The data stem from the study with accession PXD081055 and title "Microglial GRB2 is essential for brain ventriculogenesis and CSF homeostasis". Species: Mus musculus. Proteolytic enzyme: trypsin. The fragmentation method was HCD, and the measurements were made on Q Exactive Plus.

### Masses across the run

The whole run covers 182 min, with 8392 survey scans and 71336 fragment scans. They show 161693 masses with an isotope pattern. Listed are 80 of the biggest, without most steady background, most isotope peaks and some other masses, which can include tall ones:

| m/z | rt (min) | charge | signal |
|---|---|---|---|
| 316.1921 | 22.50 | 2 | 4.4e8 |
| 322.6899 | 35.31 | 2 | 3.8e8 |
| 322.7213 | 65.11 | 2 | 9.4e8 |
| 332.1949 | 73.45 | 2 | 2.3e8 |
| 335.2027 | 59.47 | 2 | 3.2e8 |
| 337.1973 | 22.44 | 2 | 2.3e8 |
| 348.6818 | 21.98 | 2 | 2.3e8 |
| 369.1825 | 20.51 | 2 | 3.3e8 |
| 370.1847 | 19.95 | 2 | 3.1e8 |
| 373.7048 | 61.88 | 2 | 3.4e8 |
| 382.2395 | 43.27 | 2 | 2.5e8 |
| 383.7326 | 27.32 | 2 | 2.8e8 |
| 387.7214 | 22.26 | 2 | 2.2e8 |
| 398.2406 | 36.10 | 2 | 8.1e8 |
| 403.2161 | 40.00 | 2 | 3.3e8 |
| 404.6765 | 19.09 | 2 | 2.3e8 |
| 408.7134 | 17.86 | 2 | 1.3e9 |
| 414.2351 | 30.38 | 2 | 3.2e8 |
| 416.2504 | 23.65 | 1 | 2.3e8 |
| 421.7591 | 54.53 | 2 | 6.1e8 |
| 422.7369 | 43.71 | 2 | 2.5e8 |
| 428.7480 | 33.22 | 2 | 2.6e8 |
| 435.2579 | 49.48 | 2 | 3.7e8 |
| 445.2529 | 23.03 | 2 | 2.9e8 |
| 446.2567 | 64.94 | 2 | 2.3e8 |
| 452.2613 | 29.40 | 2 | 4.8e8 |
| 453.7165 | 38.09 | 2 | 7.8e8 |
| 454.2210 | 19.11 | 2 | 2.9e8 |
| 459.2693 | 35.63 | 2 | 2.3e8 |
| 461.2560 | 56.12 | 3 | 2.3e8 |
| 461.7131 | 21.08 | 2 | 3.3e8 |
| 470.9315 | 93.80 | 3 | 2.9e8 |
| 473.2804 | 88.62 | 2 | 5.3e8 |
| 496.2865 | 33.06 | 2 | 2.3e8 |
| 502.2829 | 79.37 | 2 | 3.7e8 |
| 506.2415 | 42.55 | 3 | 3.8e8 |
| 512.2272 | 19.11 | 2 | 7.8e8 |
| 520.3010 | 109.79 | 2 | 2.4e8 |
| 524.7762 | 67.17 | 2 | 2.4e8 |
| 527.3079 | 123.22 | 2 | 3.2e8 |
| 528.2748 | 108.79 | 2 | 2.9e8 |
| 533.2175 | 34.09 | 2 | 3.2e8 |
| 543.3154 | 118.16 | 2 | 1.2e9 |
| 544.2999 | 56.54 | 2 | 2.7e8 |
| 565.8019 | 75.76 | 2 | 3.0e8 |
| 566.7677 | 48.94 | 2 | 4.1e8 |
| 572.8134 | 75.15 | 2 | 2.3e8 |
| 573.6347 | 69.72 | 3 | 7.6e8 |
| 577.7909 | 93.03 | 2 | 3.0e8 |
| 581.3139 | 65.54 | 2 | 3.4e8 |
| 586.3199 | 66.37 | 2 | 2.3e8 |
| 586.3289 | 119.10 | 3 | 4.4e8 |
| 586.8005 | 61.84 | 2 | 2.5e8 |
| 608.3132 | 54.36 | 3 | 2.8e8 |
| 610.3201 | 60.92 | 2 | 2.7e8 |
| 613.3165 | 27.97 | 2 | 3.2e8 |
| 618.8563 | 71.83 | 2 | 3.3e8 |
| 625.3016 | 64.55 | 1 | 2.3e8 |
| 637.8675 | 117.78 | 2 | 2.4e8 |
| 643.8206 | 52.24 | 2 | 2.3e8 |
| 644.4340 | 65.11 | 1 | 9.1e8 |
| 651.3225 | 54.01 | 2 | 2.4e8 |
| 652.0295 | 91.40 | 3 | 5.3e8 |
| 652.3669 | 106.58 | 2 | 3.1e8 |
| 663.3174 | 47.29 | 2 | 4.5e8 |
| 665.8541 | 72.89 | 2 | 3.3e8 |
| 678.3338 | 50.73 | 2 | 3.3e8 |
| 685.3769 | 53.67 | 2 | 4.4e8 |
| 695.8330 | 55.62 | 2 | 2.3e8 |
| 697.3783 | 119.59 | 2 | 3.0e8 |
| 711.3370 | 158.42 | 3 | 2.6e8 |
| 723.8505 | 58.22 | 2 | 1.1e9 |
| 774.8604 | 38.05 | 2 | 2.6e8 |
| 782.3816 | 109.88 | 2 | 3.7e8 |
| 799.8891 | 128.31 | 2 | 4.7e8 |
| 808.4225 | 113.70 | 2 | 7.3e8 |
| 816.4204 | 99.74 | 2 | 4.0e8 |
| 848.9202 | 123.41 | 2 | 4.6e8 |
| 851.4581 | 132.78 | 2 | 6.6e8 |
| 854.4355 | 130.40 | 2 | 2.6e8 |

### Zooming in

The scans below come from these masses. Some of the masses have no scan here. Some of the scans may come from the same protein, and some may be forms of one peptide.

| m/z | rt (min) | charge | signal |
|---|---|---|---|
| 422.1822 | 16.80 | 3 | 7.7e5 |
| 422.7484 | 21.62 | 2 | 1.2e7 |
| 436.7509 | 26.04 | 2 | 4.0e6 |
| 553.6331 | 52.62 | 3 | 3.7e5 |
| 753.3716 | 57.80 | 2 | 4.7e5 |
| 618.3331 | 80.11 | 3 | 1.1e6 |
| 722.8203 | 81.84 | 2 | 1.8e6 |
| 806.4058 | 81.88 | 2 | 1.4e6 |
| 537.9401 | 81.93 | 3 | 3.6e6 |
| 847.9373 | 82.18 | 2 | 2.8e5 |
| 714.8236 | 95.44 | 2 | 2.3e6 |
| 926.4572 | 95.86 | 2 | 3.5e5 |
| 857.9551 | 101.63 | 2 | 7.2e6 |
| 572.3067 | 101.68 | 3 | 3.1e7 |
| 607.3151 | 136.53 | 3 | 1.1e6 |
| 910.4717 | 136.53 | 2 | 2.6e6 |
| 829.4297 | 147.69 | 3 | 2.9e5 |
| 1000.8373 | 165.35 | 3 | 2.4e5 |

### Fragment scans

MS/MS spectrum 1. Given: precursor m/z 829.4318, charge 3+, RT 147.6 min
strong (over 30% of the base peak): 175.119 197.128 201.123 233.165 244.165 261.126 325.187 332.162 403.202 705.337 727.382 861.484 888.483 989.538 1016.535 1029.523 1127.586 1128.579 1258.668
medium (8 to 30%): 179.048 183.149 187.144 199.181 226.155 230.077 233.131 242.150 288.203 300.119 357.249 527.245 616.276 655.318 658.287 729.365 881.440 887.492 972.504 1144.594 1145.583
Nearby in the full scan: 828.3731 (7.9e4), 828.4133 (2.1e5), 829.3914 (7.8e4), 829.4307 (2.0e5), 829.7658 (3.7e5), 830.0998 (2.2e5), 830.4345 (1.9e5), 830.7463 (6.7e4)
Fragment assignments: 244.165 = y2, 357.249 = y3, 861.484 = y8, 989.538 = y9, 261.126 = b2, 332.162 = b3, 403.202 = b4, 727.382 = b7, 226.155 = y2-H2O, 972.504 = y9-NH3, 197.128 = b2-CH4SO, 233.131 = a2, 300.119 = internal PSD, 325.187 = internal PIN, 527.245 = internal PSDIN, 658.287 = internal PSDINM
First choice: M[Oxidation]LAAPINPSDINMIQGNYGLLPK
Estimated confidence: 90%
Other candidates: none found

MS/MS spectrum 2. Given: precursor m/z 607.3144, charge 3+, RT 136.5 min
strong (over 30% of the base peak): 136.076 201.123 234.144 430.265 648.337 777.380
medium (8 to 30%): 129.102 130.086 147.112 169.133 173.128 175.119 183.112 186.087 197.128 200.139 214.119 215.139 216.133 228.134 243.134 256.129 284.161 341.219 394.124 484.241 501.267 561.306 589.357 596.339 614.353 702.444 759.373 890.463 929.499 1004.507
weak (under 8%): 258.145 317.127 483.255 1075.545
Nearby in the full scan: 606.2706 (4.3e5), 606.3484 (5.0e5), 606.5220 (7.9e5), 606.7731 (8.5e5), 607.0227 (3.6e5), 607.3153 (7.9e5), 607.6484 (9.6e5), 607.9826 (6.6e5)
Fragment assignments: 147.112 = y1, 234.144 = y2, 430.265 = y4, 561.306 = y5, 648.337 = y6, 777.380 = y7, 890.463 = y8, 1004.507 = y9, 1075.545 = y10, 501.267 = b5, 614.353 = b6, 129.102 = y1-H2O, 130.086 = y1-NH3, 216.133 = y2-H2O, 759.373 = y7-H2O, 256.129 = b3-H2O, 483.255 = b5-H2O, 484.241 = b5-NH3, 596.339 = b6-H2O, 169.133 = internal PV-CO, 186.087 = internal AN, 197.128 = internal PV, 200.139 = internal NL-CO, 214.119 = internal VN, 215.139 = internal LE-CO, 228.134 = internal NL, 243.134 = internal LE, 284.161 = internal PVS, 317.127 = internal MAN, 341.219 = internal NLL
First choice: SSVNLLMANLESMPVSK
Estimated confidence: 99%
Other candidates: none found

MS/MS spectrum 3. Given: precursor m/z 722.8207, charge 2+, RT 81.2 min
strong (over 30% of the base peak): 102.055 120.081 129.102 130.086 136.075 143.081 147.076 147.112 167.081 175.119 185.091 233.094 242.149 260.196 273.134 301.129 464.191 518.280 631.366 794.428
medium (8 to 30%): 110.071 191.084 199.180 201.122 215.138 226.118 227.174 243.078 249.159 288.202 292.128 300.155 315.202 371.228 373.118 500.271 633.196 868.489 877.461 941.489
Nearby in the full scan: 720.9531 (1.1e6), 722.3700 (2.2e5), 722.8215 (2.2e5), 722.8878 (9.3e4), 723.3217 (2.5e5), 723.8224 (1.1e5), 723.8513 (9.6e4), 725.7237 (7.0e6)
Fragment assignments: 147.112 = y1, 260.196 = y2, 518.280 = y4, 631.366 = y5, 794.428 = y6, 129.102 = y1-H2O, 130.086 = y1-NH3, 371.228 = y3-H2O, 500.271 = y4-H2O, 877.461 = y7-CH4SO, 243.078 = b2-H2O, 633.196 = b5-H2O, 102.055 = a1, 233.094 = a2, 136.075 = imm. Y
First choice: EMENM[Oxidation]YIEELK
Estimated confidence: 99%
Other candidates: none found

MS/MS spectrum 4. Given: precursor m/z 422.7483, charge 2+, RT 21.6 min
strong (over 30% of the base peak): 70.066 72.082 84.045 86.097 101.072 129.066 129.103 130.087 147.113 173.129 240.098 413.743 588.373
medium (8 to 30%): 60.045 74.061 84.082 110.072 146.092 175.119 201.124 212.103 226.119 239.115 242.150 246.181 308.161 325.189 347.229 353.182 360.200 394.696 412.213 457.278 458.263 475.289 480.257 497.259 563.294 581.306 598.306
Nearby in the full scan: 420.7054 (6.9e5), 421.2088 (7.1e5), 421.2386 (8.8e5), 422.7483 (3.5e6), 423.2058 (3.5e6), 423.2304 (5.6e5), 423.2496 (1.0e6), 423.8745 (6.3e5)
Fragment assignments: 147.113 = y1, 246.181 = y2, 347.229 = y3, 475.289 = y4, 588.373 = y5, 129.103 = y1-H2O, 130.087 = y1-NH3, 457.278 = y4-H2O, 458.263 = y4-NH3, 239.115 = b2-H2O, 240.098 = b2-NH3, 353.182 = b3-NH3, 480.257 = b4-H2O, 581.306 = b5-H2O, 101.072 = a1, 413.743 = precursor-H2O 2+, 173.129 = internal TV-CO, 201.124 = internal TV, 242.150 = internal QL, 72.082 = imm. V, 74.061 = imm. T, 84.045 = imm. Q-NH3, 84.082 = imm. K-NH3, 86.097 = imm. L/I
First choice: QQLQTVK
Estimated confidence: 99%
Other candidates: none found

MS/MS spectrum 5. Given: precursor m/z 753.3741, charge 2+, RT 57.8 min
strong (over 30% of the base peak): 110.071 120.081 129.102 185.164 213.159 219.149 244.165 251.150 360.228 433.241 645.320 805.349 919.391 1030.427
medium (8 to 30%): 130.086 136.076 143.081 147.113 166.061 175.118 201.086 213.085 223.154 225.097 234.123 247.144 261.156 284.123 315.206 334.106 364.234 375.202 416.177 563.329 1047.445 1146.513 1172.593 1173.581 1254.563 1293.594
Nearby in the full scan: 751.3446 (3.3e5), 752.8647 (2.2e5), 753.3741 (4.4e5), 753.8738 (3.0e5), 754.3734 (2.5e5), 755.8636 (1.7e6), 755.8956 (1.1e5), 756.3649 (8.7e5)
Fragment assignments: 147.113 = y1, 261.156 = y2, 433.241 = y4, 645.320 = y6, 805.349 = y7, 919.391 = y8, 1047.445 = y9, 1146.513 = y10, 1293.594 = y11, 213.159 = b2, 360.228 = b3, 129.102 = y1-H2O, 130.086 = y1-NH3, 1030.427 = y9-NH3, 185.164 = a2, 213.085 = internal PD, 219.149 = internal FV-CO, 247.144 = internal FV, 375.202 = internal FVQ, 120.081 = imm. F
First choice: VIFVQNC[Carbamidomethyl]PDTANK
Estimated confidence: 99%
Other candidates: none found

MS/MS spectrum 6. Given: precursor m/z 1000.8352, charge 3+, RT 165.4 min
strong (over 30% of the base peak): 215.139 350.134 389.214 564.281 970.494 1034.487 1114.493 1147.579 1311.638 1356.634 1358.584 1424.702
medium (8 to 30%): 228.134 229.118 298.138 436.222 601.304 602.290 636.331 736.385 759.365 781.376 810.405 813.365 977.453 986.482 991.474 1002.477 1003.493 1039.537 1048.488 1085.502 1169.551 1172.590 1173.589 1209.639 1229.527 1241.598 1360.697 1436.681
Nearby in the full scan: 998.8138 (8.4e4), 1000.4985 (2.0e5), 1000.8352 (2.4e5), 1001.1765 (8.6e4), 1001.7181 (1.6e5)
Fragment assignments: 389.214 = y3, 977.453 = y8, 1034.487 = y9, 1147.579 = y10, 1360.697 = y12, 601.304 = b6, 813.365 = b8, 970.494 = y9-CH4SO
First choice: GMVEALPDGLSVEDILNVLGM[Oxidation]ENVVNQK via the M+1 peak
Estimated confidence: 65%
Other candidates: GMVEALPDGLSVEDILN[Deamidated]VLGM[Oxidation]ENVVNQK, probability 25%
Either deamidation, or the instrument picked a heavier isotope.

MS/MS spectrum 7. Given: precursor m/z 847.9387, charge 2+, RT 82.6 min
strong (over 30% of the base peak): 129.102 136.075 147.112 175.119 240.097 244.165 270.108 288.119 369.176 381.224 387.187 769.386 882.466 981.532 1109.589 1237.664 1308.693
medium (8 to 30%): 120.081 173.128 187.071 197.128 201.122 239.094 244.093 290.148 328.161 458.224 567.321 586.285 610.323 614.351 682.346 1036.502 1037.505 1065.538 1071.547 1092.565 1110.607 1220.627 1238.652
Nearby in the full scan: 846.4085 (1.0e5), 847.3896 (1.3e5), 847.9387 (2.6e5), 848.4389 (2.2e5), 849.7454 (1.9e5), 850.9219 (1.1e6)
Fragment assignments: 147.112 = y1, 244.165 = y2, 381.224 = y3, 567.321 = y5, 682.346 = y6, 769.386 = y7, 882.466 = y8, 981.532 = y9, 1109.589 = y10, 1237.664 = y11, 1308.693 = y12, 187.071 = b2, 288.119 = b3, 387.187 = b4, 458.224 = b5, 586.285 = b6, 129.102 = y1-H2O, 1092.565 = y10-NH3, 1220.627 = y11-NH3, 610.323 = y11-H2O 2+, 270.108 = b3-H2O, 369.176 = b4-H2O, 173.128 = internal TV-CO, 201.122 = internal TV, 328.161 = internal AQQ
First choice: DATVAQQVLSDSVHPK
Estimated confidence: 99%
Other candidates: none found

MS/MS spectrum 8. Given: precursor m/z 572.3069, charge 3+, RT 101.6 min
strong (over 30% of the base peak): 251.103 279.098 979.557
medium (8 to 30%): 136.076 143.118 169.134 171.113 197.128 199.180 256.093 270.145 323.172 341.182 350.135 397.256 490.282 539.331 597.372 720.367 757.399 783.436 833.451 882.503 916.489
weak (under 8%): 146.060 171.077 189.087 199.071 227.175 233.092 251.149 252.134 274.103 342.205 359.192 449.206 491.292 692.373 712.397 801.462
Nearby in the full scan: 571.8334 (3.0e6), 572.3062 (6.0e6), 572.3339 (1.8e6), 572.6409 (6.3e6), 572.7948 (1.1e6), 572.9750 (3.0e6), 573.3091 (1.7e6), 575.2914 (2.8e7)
Fragment assignments: 397.256 = y3, 597.372 = y5, 712.397 = y6, 783.436 = y7, 882.503 = y8, 979.557 = y9, 490.282 = y9 2+, 279.098 = b2, 350.135 = b3, 449.206 = b4, 251.103 = a2, 143.118 = internal AV-CO, 169.134 = internal VP-CO, 171.077 = internal ST-H2O, 171.113 = internal AV, 189.087 = internal ST, 197.128 = internal VP, 251.149 = internal LH, 256.093 = internal ADS-H2O, 274.103 = internal ADS, 359.192 = internal AVST, 136.076 = imm. Y
First choice: DYAVSTVPVADSLHLK
Estimated confidence: 99%
Other candidates: none found
Looks chimeric with: LLDYVPIGPR/2 at m/z 571.83, with 227.175 = b2, 342.205 = b3, 539.331 = y5, 801.462 = y7, 916.489 = y8

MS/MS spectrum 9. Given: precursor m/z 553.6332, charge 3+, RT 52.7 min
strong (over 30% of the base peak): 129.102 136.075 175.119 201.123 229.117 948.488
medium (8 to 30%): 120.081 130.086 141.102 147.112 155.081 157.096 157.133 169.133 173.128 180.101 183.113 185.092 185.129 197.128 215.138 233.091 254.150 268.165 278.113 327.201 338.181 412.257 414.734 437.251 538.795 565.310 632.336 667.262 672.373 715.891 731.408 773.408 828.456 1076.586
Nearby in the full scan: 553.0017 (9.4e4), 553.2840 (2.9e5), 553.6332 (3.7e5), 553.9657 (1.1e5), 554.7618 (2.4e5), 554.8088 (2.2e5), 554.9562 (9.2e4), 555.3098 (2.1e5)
Fragment assignments: 175.119 = y1, 338.181 = y2, 437.251 = y3, 565.310 = y4, 948.488 = y8, 1076.586 = y9, 538.795 = y9 2+, 672.373 = y12 2+, 715.891 = y13 2+, 773.408 = y14 2+, 229.117 = b2, 201.123 = a2, 155.081 = internal PG, 157.096 = internal SP-CO, 185.092 = internal SP, 268.165 = internal PGL, 136.075 = imm. Y
First choice: IDSPGLKPASQQVYR
Estimated confidence: 99%
Other candidates: none found

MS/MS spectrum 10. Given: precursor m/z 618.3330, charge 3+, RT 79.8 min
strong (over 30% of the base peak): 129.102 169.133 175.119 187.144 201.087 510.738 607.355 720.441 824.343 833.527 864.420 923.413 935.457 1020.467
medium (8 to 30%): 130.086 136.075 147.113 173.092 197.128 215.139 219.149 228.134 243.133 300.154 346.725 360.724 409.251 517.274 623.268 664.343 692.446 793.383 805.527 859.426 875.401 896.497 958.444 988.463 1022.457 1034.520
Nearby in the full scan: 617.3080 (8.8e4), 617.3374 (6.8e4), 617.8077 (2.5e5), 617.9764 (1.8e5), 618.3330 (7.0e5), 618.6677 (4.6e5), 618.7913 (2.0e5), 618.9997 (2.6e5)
Fragment assignments: 147.113 = y1, 623.268 = y5, 824.343 = y7, 923.413 = y8, 1020.467 = y9, 510.738 = y9 2+, 607.355 = b5, 720.441 = b6, 360.724 = b6 2+, 833.527 = b7, 129.102 = y1-H2O, 130.086 = y1-NH3, 692.446 = a6, 805.527 = a7
First choice: LKDHLLIPVSNSEMEK
Estimated confidence: 90%
Other candidates: none found
Looks chimeric with: AEVAAEFLNDR/2 at m/z 617.80, with 175.119 = y1, 201.087 = b2, 300.154 = b3, 517.274 = y4, 664.343 = y5, 793.383 = y6, 864.420 = y7, 935.457 = y8, 1034.520 = y9

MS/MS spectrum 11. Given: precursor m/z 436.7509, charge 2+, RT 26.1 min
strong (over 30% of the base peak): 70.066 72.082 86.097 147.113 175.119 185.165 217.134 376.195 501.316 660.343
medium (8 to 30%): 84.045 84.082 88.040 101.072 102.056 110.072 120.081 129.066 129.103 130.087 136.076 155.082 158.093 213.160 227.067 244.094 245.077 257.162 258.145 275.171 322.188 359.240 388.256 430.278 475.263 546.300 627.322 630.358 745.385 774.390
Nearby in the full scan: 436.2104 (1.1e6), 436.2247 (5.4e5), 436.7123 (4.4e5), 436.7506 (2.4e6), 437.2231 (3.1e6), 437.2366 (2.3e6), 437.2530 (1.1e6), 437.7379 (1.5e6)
Fragment assignments: 175.119 = y1, 376.195 = y4, 475.263 = y5, 546.300 = y6, 660.343 = y7, 213.160 = b2, 158.093 = y1-NH3, 185.165 = a2, 72.082 = imm. V, 86.097 = imm. L/I
First choice: LVNAVGSGR
Estimated confidence: 99%
Other candidates: none found

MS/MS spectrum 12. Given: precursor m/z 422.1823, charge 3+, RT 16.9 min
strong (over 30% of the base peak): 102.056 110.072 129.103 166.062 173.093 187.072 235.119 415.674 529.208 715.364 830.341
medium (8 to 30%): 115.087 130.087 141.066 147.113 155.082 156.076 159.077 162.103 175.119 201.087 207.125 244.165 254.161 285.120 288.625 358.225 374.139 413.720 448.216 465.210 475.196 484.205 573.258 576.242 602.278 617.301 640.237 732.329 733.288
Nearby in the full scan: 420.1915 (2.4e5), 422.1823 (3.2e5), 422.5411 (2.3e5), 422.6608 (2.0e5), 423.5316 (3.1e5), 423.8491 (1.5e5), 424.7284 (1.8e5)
Fragment assignments: 175.119 = y1, 573.258 = y4, 733.288 = y5, 830.341 = y6, 415.674 = y6 2+, 484.205 = y7 2+, 201.087 = b2, 475.196 = y7-H2O 2+, 173.093 = a2, 102.056 = imm. E, 110.072 = imm. H
First choice: AEPHPC[Carbamidomethyl]HTC[Carbamidomethyl]R
Estimated confidence: 99%
Other candidates: none found

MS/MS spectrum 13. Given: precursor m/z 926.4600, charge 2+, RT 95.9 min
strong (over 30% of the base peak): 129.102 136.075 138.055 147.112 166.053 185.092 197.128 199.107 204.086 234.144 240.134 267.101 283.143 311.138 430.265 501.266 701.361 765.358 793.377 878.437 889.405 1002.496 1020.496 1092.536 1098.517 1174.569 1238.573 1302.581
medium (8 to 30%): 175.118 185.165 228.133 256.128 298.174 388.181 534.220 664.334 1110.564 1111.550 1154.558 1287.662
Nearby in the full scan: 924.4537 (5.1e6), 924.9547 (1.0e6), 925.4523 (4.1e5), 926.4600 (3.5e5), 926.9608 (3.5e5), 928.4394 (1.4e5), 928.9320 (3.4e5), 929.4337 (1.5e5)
Against scan 2, the neutral mass is about 31.98 Da heavier. Shared peaks include that scan's b5, y1, y2 and y4.
Fragment assignments: 147.112 = y1, 234.144 = y2, 430.265 = y4, 664.334 = y6, 793.377 = y7, 1020.496 = y9, 1238.573 = y11, 388.181 = b4, 501.266 = b5, 129.102 = y1-H2O, 1002.496 = y9-H2O, 1174.569 = y11-CH4SO, 1287.662 = y12-CH4SO, 256.128 = b3-H2O
First choice: SSVNLLM[Oxidation]ANLESM[Oxidation]PVSK
Estimated confidence: 99%
Other candidates: none found
Looks chimeric with: YFLQGM[Oxidation]GYIPSASM[Oxidation]TR/2 at m/z 927.43, with 175.118 = y1, 311.138 = b2, 765.358 = y7, 878.437 = y8, 1098.517 = y10, 1302.581 = y12

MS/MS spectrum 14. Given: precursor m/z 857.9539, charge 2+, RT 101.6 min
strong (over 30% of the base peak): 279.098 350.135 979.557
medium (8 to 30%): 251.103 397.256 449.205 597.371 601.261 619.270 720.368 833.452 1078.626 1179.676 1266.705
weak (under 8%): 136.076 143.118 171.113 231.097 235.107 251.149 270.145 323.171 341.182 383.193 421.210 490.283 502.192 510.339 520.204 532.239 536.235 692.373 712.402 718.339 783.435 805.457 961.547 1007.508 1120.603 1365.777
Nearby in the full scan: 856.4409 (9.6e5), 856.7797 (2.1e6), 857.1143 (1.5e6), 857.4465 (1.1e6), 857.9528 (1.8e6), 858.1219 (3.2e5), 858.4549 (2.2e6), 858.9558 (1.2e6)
Same neutral mass as scan 8, at another charge and at about the same time. Shared peaks include that scan's b3, b4, y3, y5, y6, y7, y9 and y9 2+.
Fragment assignments: 397.256 = y3, 510.339 = y4, 597.371 = y5, 712.402 = y6, 783.435 = y7, 979.557 = y9, 490.283 = y9 2+, 1078.626 = y10, 1179.676 = y11, 1266.705 = y12, 1365.777 = y13, 279.098 = b2, 350.135 = b3, 449.205 = b4, 536.235 = b5, 961.547 = y9-H2O, 619.270 = b6-H2O, 718.339 = b7-H2O, 251.103 = a2, 421.210 = a4, 143.118 = internal AV-CO, 171.113 = internal AV, 235.107 = internal YA, 251.149 = internal LH, 383.193 = internal PVAD, 136.076 = imm. Y
First choice: DYAVSTVPVADSLHLK
Estimated confidence: 99%
Other candidates: none found

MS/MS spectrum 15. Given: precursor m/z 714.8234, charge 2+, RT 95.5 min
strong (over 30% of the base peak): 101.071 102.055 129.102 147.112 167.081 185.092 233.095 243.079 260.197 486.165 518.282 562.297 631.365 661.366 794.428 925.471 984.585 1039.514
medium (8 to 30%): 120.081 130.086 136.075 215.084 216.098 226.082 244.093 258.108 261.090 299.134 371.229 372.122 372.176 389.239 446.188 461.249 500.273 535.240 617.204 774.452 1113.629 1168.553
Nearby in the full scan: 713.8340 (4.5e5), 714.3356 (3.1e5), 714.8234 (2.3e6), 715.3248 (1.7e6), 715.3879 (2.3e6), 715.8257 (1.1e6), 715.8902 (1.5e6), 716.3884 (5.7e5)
Against scan 3, this peptide measures about 15.99 Da lighter. Recurring here: scan 3's y1, y2, y4, y5 and y6.
Fragment assignments: 147.112 = y1, 260.197 = y2, 389.239 = y3, 518.282 = y4, 631.365 = y5, 794.428 = y6, 925.471 = y7, 1039.514 = y8, 1168.553 = y9, 261.090 = b2, 129.102 = y1-H2O, 130.086 = y1-NH3, 371.229 = y3-H2O, 500.273 = y4-H2O, 243.079 = b2-H2O, 372.122 = b3-H2O, 486.165 = b4-H2O, 617.204 = b5-H2O, 102.055 = a1, 233.095 = a2, 216.098 = internal EN-CO, 226.082 = internal EN-H2O, 244.093 = internal EN, 372.176 = internal IEE, 535.240 = internal YIEE, 136.075 = imm. Y
First choice: EMENMYIEELK
Estimated confidence: 99%
Other candidates: none found
Looks chimeric with: TSQEPLIVTWQK/2 at m/z 715.39, with 446.188 = b4, 461.249 = y3, 562.297 = y4, 661.366 = y5, 774.452 = y6, 984.585 = y8, 1113.629 = y9

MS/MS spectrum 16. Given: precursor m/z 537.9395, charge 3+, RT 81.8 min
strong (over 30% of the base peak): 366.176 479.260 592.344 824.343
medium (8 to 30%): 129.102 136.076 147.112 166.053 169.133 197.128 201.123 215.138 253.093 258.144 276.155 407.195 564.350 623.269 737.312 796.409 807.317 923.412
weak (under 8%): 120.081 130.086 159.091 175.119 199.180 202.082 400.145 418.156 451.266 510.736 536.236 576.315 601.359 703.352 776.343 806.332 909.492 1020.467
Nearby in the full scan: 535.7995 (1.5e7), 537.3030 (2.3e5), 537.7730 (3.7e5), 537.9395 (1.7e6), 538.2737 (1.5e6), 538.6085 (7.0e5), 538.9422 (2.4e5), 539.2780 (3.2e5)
Relative to scan 10, the neutral mass is about 241.18 Da lighter. Recurring here: that scan's y1, y5, y7, y8, y9 and y9 2+. Moved by the same mass: that scan's b5 to 366.176 (b3 here), b6 to 479.260 (b4 here), b7 to 592.344 (b5 here).
Fragment assignments: 147.112 = y1, 276.155 = y2, 407.195 = y3, 536.236 = y4, 623.269 = y5, 737.312 = y6, 824.343 = y7, 923.412 = y8, 1020.467 = y9, 510.736 = y9 2+, 253.093 = b2, 366.176 = b3, 479.260 = b4, 592.344 = b5, 129.102 = y1-H2O, 130.086 = y1-NH3, 258.144 = y2-H2O, 806.332 = y7-H2O, 807.317 = y7-NH3, 451.266 = a4, 564.350 = a5, 169.133 = internal PV-CO, 197.128 = internal PV, 202.082 = internal SN, 418.156 = internal SNSE
First choice: DHLLIPVSNSEMEK
Estimated confidence: 99%
Other candidates: none found

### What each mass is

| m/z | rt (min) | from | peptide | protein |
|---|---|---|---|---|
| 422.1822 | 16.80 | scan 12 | AEPHPC[Carbamidomethyl]HTC[Carbamidomethyl]R | Creld1 |
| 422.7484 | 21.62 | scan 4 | QQLQTVK | Cadps |
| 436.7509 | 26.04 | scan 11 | LVNAVGSGR | Scg2 |
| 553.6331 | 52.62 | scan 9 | IDSPGLKPASQQVYR | Tjp1 |
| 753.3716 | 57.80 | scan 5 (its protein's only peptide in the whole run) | VIFVQNC[Carbamidomethyl]PDTANK | Marchf1 (rests on one peptide) |
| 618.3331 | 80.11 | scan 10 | LKDHLLIPVSNSEMEK | Ddah1 |
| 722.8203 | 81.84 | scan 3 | EMENM[Oxidation]YIEELK | Cadps |
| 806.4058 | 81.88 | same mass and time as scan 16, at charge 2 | DHLLIPVSNSEMEK | Ddah1 |
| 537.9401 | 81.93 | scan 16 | DHLLIPVSNSEMEK | Ddah1 |
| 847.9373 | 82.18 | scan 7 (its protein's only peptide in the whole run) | DATVAQQVLSDSVHPK | Elmod1 (rests on one peptide) |
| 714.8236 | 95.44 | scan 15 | EMENMYIEELK | Cadps |
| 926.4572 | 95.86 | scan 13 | SSVNLLM[Oxidation]ANLESM[Oxidation]PVSK | Cadps |
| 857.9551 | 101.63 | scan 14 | DYAVSTVPVADSLHLK | Ddah1 |
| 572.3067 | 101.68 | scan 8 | DYAVSTVPVADSLHLK | Ddah1 |
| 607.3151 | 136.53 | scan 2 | SSVNLLMANLESMPVSK | Cadps |
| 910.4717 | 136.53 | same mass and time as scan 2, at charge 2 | SSVNLLMANLESMPVSK | Cadps |
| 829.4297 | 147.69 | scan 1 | M[Oxidation]LAAPINPSDINMIQGNYGLLPK | Mecr |
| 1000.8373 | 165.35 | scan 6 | GMVEALPDGLSVEDILNVLGM[Oxidation]ENVVNQK via the M+1 peak (uncertain) | Scg2 |

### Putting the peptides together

- Scans 2, 3, 4, 13 and 15: 3 peptides of Calcium-dependent secretion activator 1 (Cadps, Q80TJ1). These scans cover residues 149-155 and 332-359 of its 1355 residues.
- Scans 6 and 11: 2 peptides of Secretogranin-2 (Scg2, Q03517). These scans cover residues 319-327 and 424-451 of its 617 residues.
- Scans 8, 10, 14 and 16: 3 peptides of N(G),N(G)-dimethylarginine dimethylaminohydrolase 1 (Ddah1, Q9CWS0). These scans cover residues 160-175 and 252-267 of its 285 residues.